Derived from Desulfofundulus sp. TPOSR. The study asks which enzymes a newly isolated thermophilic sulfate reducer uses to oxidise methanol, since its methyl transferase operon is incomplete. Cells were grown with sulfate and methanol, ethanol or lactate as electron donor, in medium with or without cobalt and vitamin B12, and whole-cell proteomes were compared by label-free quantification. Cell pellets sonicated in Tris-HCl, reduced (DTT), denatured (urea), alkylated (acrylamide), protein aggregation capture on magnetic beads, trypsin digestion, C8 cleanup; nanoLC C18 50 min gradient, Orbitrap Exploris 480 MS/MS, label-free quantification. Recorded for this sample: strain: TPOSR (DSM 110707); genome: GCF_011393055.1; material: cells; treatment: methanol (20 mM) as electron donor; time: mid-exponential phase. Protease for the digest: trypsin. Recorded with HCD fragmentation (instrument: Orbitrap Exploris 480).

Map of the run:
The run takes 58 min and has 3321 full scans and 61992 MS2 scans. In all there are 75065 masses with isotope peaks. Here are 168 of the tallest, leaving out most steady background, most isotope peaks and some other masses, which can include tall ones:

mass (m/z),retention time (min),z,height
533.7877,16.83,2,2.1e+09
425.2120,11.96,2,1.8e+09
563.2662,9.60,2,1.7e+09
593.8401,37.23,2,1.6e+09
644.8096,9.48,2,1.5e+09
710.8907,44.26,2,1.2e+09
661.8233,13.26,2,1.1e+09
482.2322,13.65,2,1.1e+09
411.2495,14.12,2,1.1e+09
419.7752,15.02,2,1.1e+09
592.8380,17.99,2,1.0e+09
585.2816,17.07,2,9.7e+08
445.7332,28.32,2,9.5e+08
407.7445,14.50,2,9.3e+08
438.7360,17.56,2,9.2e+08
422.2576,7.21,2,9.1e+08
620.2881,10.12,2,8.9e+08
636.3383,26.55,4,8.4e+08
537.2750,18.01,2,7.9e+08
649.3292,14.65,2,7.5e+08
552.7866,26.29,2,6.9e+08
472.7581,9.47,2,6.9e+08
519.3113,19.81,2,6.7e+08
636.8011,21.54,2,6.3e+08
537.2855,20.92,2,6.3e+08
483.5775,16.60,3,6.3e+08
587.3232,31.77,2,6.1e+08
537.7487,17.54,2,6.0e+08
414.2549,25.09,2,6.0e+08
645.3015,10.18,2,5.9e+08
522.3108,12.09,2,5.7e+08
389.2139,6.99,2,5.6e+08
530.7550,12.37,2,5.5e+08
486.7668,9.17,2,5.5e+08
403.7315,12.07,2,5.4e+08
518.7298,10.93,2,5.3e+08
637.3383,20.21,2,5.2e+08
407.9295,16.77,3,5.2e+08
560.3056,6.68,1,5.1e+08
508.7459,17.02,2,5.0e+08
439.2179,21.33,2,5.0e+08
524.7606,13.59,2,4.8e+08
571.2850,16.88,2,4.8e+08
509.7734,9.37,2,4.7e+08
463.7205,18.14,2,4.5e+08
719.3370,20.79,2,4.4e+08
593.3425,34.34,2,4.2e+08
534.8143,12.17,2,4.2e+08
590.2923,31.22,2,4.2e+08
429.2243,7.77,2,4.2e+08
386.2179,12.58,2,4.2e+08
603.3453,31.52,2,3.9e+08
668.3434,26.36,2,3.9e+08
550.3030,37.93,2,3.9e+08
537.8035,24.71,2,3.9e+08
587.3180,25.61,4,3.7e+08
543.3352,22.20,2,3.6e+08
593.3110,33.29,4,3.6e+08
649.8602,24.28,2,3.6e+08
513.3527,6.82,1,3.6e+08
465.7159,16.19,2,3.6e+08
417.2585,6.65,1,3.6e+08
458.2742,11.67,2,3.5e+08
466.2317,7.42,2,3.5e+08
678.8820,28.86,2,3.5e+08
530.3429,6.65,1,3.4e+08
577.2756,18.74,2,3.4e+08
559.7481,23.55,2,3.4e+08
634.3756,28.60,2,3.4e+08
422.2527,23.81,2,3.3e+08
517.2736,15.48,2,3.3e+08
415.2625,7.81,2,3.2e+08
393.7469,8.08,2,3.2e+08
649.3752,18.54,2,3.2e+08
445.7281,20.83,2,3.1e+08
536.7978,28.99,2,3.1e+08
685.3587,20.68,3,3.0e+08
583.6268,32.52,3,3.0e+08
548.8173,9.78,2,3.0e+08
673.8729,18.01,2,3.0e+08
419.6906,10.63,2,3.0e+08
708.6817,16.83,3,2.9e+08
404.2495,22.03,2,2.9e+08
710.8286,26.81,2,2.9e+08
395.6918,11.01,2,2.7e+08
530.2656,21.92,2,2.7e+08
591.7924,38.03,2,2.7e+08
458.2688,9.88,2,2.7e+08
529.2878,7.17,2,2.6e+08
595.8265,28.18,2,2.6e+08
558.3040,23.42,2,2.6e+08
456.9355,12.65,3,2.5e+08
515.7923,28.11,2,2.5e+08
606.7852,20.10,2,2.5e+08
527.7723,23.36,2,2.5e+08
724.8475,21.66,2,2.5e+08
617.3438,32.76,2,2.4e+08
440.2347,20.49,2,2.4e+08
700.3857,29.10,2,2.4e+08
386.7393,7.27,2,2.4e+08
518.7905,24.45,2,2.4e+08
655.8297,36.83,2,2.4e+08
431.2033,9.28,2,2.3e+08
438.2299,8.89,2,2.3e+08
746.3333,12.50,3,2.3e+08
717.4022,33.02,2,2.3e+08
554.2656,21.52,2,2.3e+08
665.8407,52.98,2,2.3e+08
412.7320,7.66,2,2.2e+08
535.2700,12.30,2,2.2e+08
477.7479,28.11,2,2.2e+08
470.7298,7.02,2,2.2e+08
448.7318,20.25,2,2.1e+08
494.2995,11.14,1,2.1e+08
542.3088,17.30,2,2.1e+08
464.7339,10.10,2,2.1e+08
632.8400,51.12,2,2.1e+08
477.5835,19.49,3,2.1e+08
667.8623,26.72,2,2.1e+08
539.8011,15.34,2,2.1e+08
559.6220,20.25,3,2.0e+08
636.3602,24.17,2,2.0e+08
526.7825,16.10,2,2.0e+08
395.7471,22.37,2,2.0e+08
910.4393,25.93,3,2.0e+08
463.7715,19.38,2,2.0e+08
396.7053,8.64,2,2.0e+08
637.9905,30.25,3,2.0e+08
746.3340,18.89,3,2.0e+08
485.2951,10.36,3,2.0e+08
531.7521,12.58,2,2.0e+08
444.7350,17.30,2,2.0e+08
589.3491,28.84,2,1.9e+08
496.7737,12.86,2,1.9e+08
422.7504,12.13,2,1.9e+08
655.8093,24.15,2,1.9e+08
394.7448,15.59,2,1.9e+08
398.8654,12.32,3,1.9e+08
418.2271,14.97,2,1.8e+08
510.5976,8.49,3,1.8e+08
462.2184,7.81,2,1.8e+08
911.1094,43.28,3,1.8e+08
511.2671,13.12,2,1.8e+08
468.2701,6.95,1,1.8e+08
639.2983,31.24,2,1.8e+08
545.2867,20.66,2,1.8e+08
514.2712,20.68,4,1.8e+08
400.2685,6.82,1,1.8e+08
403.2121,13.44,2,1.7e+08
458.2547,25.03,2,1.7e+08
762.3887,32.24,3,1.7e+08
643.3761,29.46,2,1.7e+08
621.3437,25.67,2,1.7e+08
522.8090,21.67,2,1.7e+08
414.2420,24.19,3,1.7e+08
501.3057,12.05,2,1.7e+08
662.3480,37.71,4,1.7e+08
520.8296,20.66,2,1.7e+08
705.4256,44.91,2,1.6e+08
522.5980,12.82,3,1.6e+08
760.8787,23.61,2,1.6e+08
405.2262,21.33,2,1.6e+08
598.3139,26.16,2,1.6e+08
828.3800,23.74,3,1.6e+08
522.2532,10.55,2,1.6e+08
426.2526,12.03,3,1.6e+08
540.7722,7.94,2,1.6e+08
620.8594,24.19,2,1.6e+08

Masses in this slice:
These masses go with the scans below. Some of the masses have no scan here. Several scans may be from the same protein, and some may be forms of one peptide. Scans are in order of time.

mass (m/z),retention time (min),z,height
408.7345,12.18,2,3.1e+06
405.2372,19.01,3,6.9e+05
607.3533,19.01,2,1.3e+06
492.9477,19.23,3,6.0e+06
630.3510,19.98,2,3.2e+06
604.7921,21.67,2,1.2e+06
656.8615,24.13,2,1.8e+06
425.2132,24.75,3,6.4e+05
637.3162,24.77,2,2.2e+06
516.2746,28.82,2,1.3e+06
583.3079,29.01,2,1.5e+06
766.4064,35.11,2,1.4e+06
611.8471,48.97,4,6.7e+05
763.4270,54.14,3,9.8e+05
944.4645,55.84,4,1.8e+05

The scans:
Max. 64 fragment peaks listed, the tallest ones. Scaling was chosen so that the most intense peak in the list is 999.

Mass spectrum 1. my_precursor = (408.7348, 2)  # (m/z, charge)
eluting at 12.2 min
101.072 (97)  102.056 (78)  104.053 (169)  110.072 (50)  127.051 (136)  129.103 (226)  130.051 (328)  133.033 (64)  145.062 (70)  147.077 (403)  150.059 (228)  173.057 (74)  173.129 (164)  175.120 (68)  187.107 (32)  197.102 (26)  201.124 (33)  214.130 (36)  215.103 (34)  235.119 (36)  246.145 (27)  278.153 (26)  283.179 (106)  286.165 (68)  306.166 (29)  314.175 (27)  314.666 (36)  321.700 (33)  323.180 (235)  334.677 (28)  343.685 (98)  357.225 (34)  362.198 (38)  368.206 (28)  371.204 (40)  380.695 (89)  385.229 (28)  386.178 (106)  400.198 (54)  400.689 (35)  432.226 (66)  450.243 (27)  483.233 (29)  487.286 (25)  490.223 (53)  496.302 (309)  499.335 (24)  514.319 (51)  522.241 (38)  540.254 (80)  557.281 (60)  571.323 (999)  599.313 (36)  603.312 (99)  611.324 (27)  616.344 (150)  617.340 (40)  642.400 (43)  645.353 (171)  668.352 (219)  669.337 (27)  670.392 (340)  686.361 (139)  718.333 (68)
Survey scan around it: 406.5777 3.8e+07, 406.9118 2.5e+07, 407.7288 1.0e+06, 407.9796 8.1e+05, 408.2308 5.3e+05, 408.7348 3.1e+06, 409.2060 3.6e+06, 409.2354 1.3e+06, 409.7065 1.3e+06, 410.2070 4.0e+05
Peak annotations: b5 at 571.32; y1 at 147.08; b6 at 670.39; y1-17 at 130.05; a2 at 173.13; y5 at 616.34; imm. Q at 101.07; b5(2+) at 286.17; a6 at 642.40; int RVD at 371.20; y5-17 at 599.31; b3 at 357.23; b2 at 201.12; y2 at 246.15; int VDV at 314.18
Likeliest peptide: TVRVDVQ
P(correct): 0.75
Could also be: anything else, probability 0.25
Source protein: Chemotaxis protein CheA (SAMN02745219_02756, A0A1M6K131, Desulfofundulus thermosubterraneus), if the peptide is right

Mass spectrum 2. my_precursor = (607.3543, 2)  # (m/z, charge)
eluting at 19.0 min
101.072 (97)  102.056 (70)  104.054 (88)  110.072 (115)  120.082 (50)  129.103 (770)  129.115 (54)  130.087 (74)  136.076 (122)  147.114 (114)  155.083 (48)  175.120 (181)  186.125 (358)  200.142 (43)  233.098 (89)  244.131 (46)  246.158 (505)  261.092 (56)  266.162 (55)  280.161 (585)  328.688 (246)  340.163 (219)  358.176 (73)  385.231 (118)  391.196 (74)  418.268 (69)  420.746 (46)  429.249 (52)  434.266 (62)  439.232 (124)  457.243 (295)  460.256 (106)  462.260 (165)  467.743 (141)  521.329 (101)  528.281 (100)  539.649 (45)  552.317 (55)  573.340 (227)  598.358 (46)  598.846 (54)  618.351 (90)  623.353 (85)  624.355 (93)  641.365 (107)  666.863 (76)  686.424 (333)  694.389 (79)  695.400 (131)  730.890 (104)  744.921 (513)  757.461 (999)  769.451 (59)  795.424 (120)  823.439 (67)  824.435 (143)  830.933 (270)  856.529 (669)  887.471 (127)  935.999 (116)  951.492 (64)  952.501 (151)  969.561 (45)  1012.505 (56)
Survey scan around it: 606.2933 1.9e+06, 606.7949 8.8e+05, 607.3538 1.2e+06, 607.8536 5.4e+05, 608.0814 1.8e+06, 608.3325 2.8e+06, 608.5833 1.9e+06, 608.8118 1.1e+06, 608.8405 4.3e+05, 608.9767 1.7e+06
Peak annotations: y7 at 757.46; y8 at 856.53; y2 at 246.16; int GK at 186.13; y6 at 686.42; b5 at 457.24; y5 at 573.34; b4-18 at 340.16; y1 at 175.12; b5-18 at 439.23; b7 at 641.37; y4 at 460.26; y10(2+) at 521.33; b6 at 528.28; b7-18 at 623.35; b4 at 358.18; imm. R at 129.12; prec-17(2+) at 598.85; a5 at 429.25
Likeliest peptide: GDGKVALIVDAR
P(correct): 0.99
Source protein: Chemotaxis protein CheA (SAMN02745219_02756, A0A1M6K131, Desulfofundulus thermosubterraneus)

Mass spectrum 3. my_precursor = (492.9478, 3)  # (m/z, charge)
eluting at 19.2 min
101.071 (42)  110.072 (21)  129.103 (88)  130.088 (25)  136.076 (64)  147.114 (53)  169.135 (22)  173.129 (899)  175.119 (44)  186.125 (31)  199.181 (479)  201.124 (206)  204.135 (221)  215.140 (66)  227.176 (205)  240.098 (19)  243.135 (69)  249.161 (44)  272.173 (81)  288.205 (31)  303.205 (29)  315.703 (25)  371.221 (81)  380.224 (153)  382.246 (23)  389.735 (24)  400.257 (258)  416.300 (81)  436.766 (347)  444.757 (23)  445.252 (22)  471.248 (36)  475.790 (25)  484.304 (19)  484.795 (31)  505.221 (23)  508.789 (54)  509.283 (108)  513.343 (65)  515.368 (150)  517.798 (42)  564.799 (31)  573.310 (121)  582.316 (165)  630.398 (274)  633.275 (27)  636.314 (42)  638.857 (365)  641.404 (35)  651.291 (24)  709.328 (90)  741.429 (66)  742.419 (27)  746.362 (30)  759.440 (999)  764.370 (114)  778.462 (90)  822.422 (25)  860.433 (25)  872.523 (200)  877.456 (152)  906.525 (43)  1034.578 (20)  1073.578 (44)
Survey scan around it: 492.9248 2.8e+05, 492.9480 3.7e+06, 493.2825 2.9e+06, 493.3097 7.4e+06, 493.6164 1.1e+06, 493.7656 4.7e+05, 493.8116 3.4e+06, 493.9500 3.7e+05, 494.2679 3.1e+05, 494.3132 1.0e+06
Peak annotations: a2 at 173.13; y11(2+) at 638.86; y4 at 400.26; y2 at 204.14; b2 at 201.12; y10(2+) at 582.32; y10-18(2+) at 573.31; y9-17(2+) at 509.28; y7 at 778.46; y1-18 at 129.10; y5 at 513.34; y1 at 147.11; y8 at 906.53; imm. Q at 101.07; y9(2+) at 517.80; y6 at 641.40; y2-18 at 186.13; y3 at 303.21; y1-17 at 130.09; y7(2+) at 389.74; y4-18 at 382.25; y8-17(2+) at 445.25; imm. H at 110.07; y9 at 1034.58
Likeliest peptide: SLLEQQHQLPVGK
P(correct): 0.99
Source protein: Citrate lyase subunit beta / citryl-CoA lyase (SAMN02745219_00139, A0A1M6AGQ1, Desulfofundulus thermosubterraneus)

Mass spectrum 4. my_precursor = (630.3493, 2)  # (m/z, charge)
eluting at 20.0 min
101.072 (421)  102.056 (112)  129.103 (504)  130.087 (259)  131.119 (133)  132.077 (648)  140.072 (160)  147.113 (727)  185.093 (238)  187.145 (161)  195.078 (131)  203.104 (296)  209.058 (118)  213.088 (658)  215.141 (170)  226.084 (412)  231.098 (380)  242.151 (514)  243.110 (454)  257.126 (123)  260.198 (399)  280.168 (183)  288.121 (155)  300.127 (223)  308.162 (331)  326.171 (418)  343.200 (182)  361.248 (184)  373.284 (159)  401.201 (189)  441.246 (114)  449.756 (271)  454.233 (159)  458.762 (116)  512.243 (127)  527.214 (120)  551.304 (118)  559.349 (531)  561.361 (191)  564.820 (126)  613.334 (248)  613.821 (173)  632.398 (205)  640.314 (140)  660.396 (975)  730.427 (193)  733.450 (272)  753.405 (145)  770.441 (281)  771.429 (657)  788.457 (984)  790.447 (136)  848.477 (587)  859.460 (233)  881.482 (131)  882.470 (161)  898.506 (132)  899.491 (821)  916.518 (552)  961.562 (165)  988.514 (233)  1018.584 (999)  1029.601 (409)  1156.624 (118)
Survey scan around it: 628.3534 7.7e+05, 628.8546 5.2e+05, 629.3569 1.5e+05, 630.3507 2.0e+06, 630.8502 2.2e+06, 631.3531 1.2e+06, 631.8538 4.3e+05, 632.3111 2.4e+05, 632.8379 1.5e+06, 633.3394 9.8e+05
Peak annotations: y7 at 788.46; y6 at 660.40; y8-17 at 899.49; y1 at 147.11; b2-18 at 213.09; y7-17 at 771.43; y8 at 916.52; y5 at 559.35; int LQ at 242.15; y1-18 at 129.10; imm. Q at 101.07; b3-18 at 326.17; y9 at 1029.60; y2 at 260.20; b2 at 231.10; a2 at 203.10; y7-18 at 770.44; y8-18(2+) at 449.76; y1-17 at 130.09; int TLQ at 343.20; int TL at 215.14; int TL-28 at 187.15; b4-18 at 454.23; y3 at 373.28; int TGE at 288.12; y8-18 at 898.51; int QQ at 257.13; y8(2+) at 458.76; a1 at 102.06
Likeliest peptide: ETLQQTGEIIK
P(correct): 0.99
Source protein: a variant or close relative of Chemotaxis protein CheA (SAMN02745219_02756, A0A1M6K131, Desulfofundulus thermosubterraneus)

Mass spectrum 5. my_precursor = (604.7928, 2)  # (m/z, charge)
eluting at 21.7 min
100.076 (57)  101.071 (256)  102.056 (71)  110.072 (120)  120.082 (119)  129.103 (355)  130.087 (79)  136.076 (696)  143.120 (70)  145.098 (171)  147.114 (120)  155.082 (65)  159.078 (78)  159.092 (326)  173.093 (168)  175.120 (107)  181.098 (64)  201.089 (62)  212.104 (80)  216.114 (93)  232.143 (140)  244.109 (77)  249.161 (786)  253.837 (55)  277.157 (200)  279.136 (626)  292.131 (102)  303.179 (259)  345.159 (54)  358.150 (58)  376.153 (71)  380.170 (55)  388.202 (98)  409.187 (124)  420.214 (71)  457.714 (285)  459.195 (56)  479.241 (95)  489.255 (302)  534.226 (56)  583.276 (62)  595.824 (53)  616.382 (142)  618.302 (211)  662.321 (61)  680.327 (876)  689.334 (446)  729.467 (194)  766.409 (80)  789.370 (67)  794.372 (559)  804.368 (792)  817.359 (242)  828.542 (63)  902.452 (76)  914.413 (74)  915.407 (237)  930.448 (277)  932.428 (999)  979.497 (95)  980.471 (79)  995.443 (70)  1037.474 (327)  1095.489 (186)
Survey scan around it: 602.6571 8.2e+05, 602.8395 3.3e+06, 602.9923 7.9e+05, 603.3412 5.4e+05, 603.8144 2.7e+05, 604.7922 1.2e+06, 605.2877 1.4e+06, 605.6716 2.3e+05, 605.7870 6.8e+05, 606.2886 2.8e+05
Peak annotations: y8 at 932.43; y7 at 804.37; a2 at 249.16; imm. Y at 136.08; y6 at 689.33; imm. W at 159.09; y4 at 489.26; y8-18(2+) at 457.71; y3 at 303.18; imm. Q at 101.07; y8-17 at 915.41; y5 at 618.30; b2 at 277.16; y9 at 1095.49; int AE-28 at 173.09; y2 at 232.14; y1 at 175.12; int YQ at 292.13; y8-18 at 914.41; imm. E at 102.06; int AE at 201.09
Likeliest peptide: LYQDAEWAGR
P(correct): 0.99
Source protein: GTPase Der (der, A0A1M6HI65, Desulfofundulus thermosubterraneus)

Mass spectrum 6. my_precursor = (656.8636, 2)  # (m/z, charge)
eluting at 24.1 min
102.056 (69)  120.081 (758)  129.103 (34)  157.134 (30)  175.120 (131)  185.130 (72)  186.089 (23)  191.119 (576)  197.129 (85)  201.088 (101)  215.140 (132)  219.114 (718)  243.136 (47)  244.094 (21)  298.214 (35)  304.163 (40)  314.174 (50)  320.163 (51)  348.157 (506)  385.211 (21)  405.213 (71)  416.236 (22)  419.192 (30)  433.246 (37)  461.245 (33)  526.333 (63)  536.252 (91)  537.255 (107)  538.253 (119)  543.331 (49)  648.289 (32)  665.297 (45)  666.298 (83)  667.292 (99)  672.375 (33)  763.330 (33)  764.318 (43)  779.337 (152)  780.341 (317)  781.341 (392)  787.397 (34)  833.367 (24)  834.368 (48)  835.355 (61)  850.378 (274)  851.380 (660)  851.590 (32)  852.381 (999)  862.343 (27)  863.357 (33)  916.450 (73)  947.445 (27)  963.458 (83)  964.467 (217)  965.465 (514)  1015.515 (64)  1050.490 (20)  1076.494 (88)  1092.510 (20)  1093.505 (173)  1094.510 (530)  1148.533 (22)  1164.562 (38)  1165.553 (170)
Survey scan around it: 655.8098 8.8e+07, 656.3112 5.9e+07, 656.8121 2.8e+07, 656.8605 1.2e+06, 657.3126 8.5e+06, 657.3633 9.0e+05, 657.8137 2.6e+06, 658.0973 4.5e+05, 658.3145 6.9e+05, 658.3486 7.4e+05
Peak annotations: y1 at 175.12; y8 at 916.45; b2 at 185.13; imm. E at 102.06; y9 at 1015.52; b5 at 526.33; y5 at 543.33; b3 at 298.21; y7 at 787.40; y6 at 672.38; a2 at 157.13
Likeliest peptide: IAIVEDEPGITR
P(correct): 0.90
Source protein: GTPase Der (der, A0A1M6HI65, Desulfofundulus thermosubterraneus)
Likely also present: FAEIANEMTER, 2+, precursor 655.81. Ions: b2 at 219.11; y2 at 304.16; b3 at 348.16; y3 at 405.21; b4 at 461.25; y4 at 536.25; y5 at 665.30; y6 at 779.34; y7 at 850.38; y9 at 1092.51

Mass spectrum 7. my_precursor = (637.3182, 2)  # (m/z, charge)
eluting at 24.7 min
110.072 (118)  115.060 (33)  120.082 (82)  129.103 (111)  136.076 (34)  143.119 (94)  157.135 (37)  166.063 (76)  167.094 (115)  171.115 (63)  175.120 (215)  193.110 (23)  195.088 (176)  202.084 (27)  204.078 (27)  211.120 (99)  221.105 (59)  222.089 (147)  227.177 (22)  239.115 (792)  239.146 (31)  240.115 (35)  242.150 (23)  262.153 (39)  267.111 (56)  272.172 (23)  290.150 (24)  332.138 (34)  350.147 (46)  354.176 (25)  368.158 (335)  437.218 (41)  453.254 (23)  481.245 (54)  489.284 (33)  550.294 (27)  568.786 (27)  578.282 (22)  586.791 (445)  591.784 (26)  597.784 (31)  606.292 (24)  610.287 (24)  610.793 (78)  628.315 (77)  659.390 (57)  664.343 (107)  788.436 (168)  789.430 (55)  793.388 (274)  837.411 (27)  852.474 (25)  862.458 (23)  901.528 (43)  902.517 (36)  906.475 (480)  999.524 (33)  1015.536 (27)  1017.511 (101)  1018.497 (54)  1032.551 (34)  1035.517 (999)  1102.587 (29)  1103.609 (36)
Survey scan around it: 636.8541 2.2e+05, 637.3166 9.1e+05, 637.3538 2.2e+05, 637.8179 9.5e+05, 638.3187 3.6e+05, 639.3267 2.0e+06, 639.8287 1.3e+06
Peak annotations: y8 at 1035.52; b2 at 239.12; y7 at 906.48; y9(2+) at 586.79; b3 at 368.16; y6 at 793.39; y1 at 175.12; imm. H at 110.07; y5 at 664.34; y8-18 at 1017.51; a2 at 211.12; imm. F at 120.08; prec-18(2+) at 628.32; b2-18 at 221.11; int HE at 267.11; y8-17 at 1018.50; b4 at 481.25; b3-18 at 350.15; y3 at 437.22; b7 at 837.41; y2 at 290.15; b5 at 610.29; y9-17(2+) at 578.28
Likeliest peptide: THEIENLFDR
P(correct): 0.99
Source protein: Chemotaxis protein CheA (SAMN02745219_02756, A0A1M6K131, Desulfofundulus thermosubterraneus)

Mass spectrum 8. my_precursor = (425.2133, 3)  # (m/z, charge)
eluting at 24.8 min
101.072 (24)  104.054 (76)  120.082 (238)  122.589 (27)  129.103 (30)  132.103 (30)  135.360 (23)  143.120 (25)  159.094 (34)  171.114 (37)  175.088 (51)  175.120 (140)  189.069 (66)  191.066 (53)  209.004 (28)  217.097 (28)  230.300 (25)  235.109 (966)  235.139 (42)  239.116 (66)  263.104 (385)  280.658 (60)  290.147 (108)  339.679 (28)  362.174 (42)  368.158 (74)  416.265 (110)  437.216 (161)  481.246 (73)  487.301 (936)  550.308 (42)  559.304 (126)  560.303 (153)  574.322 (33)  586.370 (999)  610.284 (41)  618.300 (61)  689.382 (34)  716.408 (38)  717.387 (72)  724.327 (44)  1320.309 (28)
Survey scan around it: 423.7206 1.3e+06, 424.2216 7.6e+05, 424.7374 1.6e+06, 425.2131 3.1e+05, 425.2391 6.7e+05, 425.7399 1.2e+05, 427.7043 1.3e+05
Same neutral mass as scan 7, in a different charge state and at about the same time. The peaks in common include that scan's b2, b3, b4, b5, y1, y2 and y3.
Peak annotations: imm. F at 120.08; y3 at 437.22; y1 at 175.12; y2 at 290.15; b3 at 368.16; b4 at 481.25; b2 at 239.12; b6 at 724.33; y4 at 550.31; b5 at 610.28
Likeliest peptide: THEIENLFDR
P(correct): 0.99
Source protein: Chemotaxis protein CheA (SAMN02745219_02756, A0A1M6K131, Desulfofundulus thermosubterraneus)

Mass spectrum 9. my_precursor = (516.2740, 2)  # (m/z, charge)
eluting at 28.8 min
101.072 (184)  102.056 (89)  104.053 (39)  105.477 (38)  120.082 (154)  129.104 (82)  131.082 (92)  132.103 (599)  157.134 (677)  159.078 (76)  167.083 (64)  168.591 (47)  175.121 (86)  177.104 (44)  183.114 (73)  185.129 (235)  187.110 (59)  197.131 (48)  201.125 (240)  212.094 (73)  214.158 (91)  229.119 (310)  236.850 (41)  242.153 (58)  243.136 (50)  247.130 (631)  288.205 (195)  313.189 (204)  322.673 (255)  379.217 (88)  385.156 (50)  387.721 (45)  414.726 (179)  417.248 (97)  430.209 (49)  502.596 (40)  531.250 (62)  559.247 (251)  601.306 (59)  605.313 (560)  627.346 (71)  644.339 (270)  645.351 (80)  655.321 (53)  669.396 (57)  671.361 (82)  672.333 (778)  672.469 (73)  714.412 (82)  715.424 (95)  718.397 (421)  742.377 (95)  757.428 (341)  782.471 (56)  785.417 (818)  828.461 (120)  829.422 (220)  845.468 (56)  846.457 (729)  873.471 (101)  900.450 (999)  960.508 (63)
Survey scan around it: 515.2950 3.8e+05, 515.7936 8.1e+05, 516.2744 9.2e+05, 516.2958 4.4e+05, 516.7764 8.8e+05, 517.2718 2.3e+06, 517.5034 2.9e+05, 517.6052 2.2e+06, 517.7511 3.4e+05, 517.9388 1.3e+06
Peak annotations: b8 at 900.45; b7 at 785.42; b6 at 672.33; y2 at 247.13; y1 at 132.10; a7 at 757.43; y2-18 at 229.12; a6 at 644.34; b5 at 559.25; y7 at 873.47; a2 at 131.08; imm. E at 102.06; b2 at 159.08; y8 at 960.51; b4 at 430.21
Likeliest peptide: ASDREILDL
P(correct): 0.99
Source protein: Chemotaxis protein CheA (SAMN02745219_02756, A0A1M6K131, Desulfofundulus thermosubterraneus)

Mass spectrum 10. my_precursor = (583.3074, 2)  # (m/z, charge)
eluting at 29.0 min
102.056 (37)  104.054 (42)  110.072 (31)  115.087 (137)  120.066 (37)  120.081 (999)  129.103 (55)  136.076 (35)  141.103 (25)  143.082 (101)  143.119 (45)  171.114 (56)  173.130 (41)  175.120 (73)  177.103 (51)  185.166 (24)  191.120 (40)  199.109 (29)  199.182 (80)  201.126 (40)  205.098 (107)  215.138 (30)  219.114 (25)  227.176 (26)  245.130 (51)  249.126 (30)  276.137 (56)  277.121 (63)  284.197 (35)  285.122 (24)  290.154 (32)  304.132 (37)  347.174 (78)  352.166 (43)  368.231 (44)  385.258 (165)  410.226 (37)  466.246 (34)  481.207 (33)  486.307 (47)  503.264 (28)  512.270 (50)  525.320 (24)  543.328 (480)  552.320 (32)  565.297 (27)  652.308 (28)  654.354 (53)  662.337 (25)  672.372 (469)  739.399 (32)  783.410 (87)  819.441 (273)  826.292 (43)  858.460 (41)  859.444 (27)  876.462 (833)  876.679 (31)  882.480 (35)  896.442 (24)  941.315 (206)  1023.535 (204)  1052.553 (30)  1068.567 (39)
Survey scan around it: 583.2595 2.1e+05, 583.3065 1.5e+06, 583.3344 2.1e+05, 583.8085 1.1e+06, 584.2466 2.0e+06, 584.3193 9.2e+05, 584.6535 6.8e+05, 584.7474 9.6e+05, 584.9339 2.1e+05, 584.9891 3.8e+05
Peak annotations: imm. F at 120.08; y8 at 876.46; y5 at 543.33; y6 at 672.37; y7 at 819.44; y9 at 1023.54; y3 at 385.26; a2 at 115.09; int FG at 205.10; b2 at 143.08; b4 at 347.17; y1 at 175.12; int FE at 277.12; int TP-28 at 171.11; int AFG at 276.14; y6-18 at 654.35; int FG-28 at 177.10; y9(2+) at 512.27; y4 at 486.31; y3-17 at 368.23; int FGF at 352.17; y8-18 at 858.46; int AF-28 at 191.12; imm. E at 102.06; y7(2+) at 410.23; b3 at 290.15; int FE-28 at 249.13; int TP at 199.11; y9-18(2+) at 503.26; y8-17 at 859.44; int AF at 219.11; y5-18 at 525.32
Likeliest peptide: AAFGFEGTPIR
P(correct): 0.99
Source protein: GTPase Der (der, A0A1M6HI65, Desulfofundulus thermosubterraneus)

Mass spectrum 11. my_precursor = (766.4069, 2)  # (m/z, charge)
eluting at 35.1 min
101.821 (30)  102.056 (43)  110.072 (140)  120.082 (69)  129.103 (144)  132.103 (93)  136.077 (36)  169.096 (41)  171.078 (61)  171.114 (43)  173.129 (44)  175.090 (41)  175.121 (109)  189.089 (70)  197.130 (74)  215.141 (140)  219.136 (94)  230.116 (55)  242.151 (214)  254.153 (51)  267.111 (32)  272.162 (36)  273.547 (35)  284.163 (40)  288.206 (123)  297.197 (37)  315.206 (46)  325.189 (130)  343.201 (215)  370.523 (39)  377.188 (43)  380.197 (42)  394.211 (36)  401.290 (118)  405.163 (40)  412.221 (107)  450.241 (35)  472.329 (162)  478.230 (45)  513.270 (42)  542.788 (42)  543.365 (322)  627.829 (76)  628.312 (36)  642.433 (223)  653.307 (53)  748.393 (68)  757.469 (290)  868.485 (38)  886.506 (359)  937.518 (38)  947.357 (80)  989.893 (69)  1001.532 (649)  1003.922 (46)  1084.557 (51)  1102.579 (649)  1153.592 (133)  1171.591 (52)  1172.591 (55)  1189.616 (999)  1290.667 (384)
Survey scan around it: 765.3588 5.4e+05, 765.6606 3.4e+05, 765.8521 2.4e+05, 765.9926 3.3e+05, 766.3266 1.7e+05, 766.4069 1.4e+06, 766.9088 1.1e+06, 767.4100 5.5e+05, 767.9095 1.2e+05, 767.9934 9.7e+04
Peak annotations: y11 at 1189.62; y9 at 1001.53; y10 at 1102.58; y12 at 1290.67; y8 at 886.51; y5 at 543.37; y7 at 757.47; y6 at 642.43; b4 at 343.20; b3 at 242.15; y4 at 472.33; int LT at 215.14; b4-18 at 325.19; y2 at 288.21; y3 at 401.29; y1 at 175.12; b5-18 at 412.22; int LT-18 at 197.13; int TS at 189.09; int TS-18 at 171.08; y11-17 at 1172.59; y11-18 at 1171.59; y10-18 at 1084.56; int GLT-18 at 254.15; a4 at 315.21; int GL at 171.11; imm. E at 102.06; y10-18(2+) at 542.79; b6-18 at 513.27; int TSTD at 405.16; y8-18 at 868.49; int GLT at 272.16
Likeliest peptide: AGLTSTDEDVAALLR
P(correct): 0.99
Source protein: GTPase Der (der, A0A1M6HI65, Desulfofundulus thermosubterraneus)

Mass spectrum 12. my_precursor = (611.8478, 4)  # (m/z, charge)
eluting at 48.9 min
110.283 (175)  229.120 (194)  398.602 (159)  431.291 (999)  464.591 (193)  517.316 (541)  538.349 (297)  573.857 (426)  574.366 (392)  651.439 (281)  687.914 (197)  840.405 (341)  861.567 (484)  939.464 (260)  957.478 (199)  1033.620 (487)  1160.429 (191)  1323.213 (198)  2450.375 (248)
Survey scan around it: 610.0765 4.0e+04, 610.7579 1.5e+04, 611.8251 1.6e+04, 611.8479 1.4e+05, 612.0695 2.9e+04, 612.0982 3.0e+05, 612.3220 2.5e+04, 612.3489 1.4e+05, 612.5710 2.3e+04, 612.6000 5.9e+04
Peak annotations: y7(2+) at 431.29; y9(2+) at 517.32; y9 at 1033.62; y7 at 861.57; y10(2+) at 573.86; b7-18 at 840.41; y4 at 538.35; y5 at 651.44; b8-18 at 939.46; b8 at 957.48; y12(2+) at 687.91; int LD at 229.12
Likeliest peptide: ETELDRNVIEVIGDPLIHLLR
P(correct): 0.90
Source protein: Chemotaxis protein CheA (SAMN02745219_02756, A0A1M6K131, Desulfofundulus thermosubterraneus)

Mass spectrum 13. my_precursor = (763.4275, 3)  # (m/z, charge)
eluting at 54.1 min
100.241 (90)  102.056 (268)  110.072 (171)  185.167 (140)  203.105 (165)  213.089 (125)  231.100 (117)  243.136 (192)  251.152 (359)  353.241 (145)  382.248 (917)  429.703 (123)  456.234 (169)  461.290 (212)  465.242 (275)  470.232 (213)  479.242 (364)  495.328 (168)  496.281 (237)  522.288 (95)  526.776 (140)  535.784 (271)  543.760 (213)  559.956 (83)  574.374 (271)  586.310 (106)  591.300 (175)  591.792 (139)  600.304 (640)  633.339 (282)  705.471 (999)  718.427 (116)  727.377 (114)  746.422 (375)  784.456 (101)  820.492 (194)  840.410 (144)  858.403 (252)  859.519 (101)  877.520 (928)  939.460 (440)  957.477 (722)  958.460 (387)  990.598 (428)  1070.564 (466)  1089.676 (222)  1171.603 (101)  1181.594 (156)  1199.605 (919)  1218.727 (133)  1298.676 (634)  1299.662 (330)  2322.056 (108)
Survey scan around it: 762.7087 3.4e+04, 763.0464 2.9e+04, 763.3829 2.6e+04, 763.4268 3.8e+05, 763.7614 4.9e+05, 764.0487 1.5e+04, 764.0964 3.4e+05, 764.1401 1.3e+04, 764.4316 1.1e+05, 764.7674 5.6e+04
Relative to scan 12, this peptide measures about 156.10 Da lighter. Recurring here: scan 12's b8. Shifted by that mass, divided by the ion's charge: that scan's y4 to 382.25 (y3 here), y5 to 495.33 (y4 here), y7 to 705.47 (y6 here), y7(2+) to 353.24 (y6(2+) here), y9 to 877.52 (y8 here).
Peak annotations: y6 at 705.47; y8 at 877.52; b10 at 1199.61; y3 at 382.25; b8 at 957.48; b10(2+) at 600.30; b11 at 1298.68; b9 at 1070.56; b8-18 at 939.46; y9 at 990.60; b8(2+) at 479.24; int IH at 251.15; b9(2+) at 535.78; int PLIHL at 574.37; a1 at 102.06; b7 at 858.40; y10 at 1089.68; b8-18(2+) at 470.23; int PLIH at 461.29; y7 at 820.49; int EL at 243.14; b10-18(2+) at 591.30; imm. H at 110.07; y4 at 495.33; a2 at 203.11; b10-18 at 1181.59; y6(2+) at 353.24; b9-18(2+) at 526.78; b10-17(2+) at 591.79; y11 at 1218.73; b2-18 at 213.09; b7(2+) at 429.70; b2 at 231.10; a10 at 1171.60; y8-18 at 859.52
Likeliest peptide: ETELDRNVIEVIGDPLIHLL
P(correct): 0.99
Source protein: Chemotaxis protein CheA (SAMN02745219_02756, A0A1M6K131, Desulfofundulus thermosubterraneus)

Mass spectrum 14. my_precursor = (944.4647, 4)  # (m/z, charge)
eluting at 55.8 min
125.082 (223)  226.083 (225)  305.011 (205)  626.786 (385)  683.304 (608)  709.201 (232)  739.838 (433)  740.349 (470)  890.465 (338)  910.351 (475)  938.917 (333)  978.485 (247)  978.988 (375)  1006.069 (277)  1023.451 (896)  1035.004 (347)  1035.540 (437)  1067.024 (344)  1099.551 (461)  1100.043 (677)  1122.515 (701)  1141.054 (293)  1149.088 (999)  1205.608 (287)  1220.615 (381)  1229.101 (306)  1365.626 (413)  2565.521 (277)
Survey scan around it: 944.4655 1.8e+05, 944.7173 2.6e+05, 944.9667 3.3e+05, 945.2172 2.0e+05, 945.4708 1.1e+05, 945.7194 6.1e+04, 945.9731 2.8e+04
Peak annotations: y20(2+) at 1149.09; b9 at 1023.45; b10 at 1122.52; y19(2+)+i at 1100.04; b12(2+) at 683.30; b8 at 910.35; y19(2+) at 1099.55; b13(2+) at 739.84; b12 at 1365.63; y10 at 1220.62; y17(2+)+i at 978.99; y18(2+) at 1035.00; y7 at 890.47; y21(2+) at 1205.61; y17(2+) at 978.49
Likeliest peptide: ESRYGSDDLVENIVEISNHLGQVTNDLQEEIMK
P(correct): 0.90
Source protein: Chemotaxis protein CheA (SAMN02745219_02756, A0A1M6K131, Desulfofundulus thermosubterraneus)

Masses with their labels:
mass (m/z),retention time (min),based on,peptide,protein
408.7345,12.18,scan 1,TVRVDVQ (uncertain),"Chemotaxis protein CheA (A0A1M6K131), if the peptide is right"
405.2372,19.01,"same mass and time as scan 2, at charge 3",GDGKVALIVDAR,Chemotaxis protein CheA (A0A1M6K131)
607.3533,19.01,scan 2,GDGKVALIVDAR,Chemotaxis protein CheA (A0A1M6K131)
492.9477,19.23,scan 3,SLLEQQHQLPVGK,Citrate lyase subunit beta / citryl-CoA lyase (A0A1M6AGQ1)
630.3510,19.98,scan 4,ETLQQTGEIIK,a variant or close relative of Chemotaxis protein CheA (A0A1M6K131)
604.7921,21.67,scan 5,LYQDAEWAGR,der
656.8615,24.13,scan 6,IAIVEDEPGITR,der
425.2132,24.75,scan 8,THEIENLFDR,Chemotaxis protein CheA (A0A1M6K131)
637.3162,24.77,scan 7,THEIENLFDR,Chemotaxis protein CheA (A0A1M6K131)
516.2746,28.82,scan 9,ASDREILDL,Chemotaxis protein CheA (A0A1M6K131)
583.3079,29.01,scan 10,AAFGFEGTPIR,der
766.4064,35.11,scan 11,AGLTSTDEDVAALLR,der
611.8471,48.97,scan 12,ETELDRNVIEVIGDPLIHLLR,Chemotaxis protein CheA (A0A1M6K131)
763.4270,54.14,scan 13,ETELDRNVIEVIGDPLIHLL,Chemotaxis protein CheA (A0A1M6K131)
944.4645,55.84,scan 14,ESRYGSDDLVENIVEISNHLGQVTNDLQEEIMK,Chemotaxis protein CheA (A0A1M6K131)

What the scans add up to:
- Scans 2, 4, 7, 8, 9, 12, 13 and 14: 7 peptides of Chemotaxis protein CheA (SAMN02745219_02756, A0A1M6K131, Desulfofundulus thermosubterraneus) or of its close relatives. Scan 1 may belong here too.
- Scans 5, 6, 10 and 11: 4 peptides of GTPase Der (der, A0A1M6HI65, Desulfofundulus thermosubterraneus). These scans cover residues 28-39, 42-51, 95-109 and 420-430 of its 437 residues.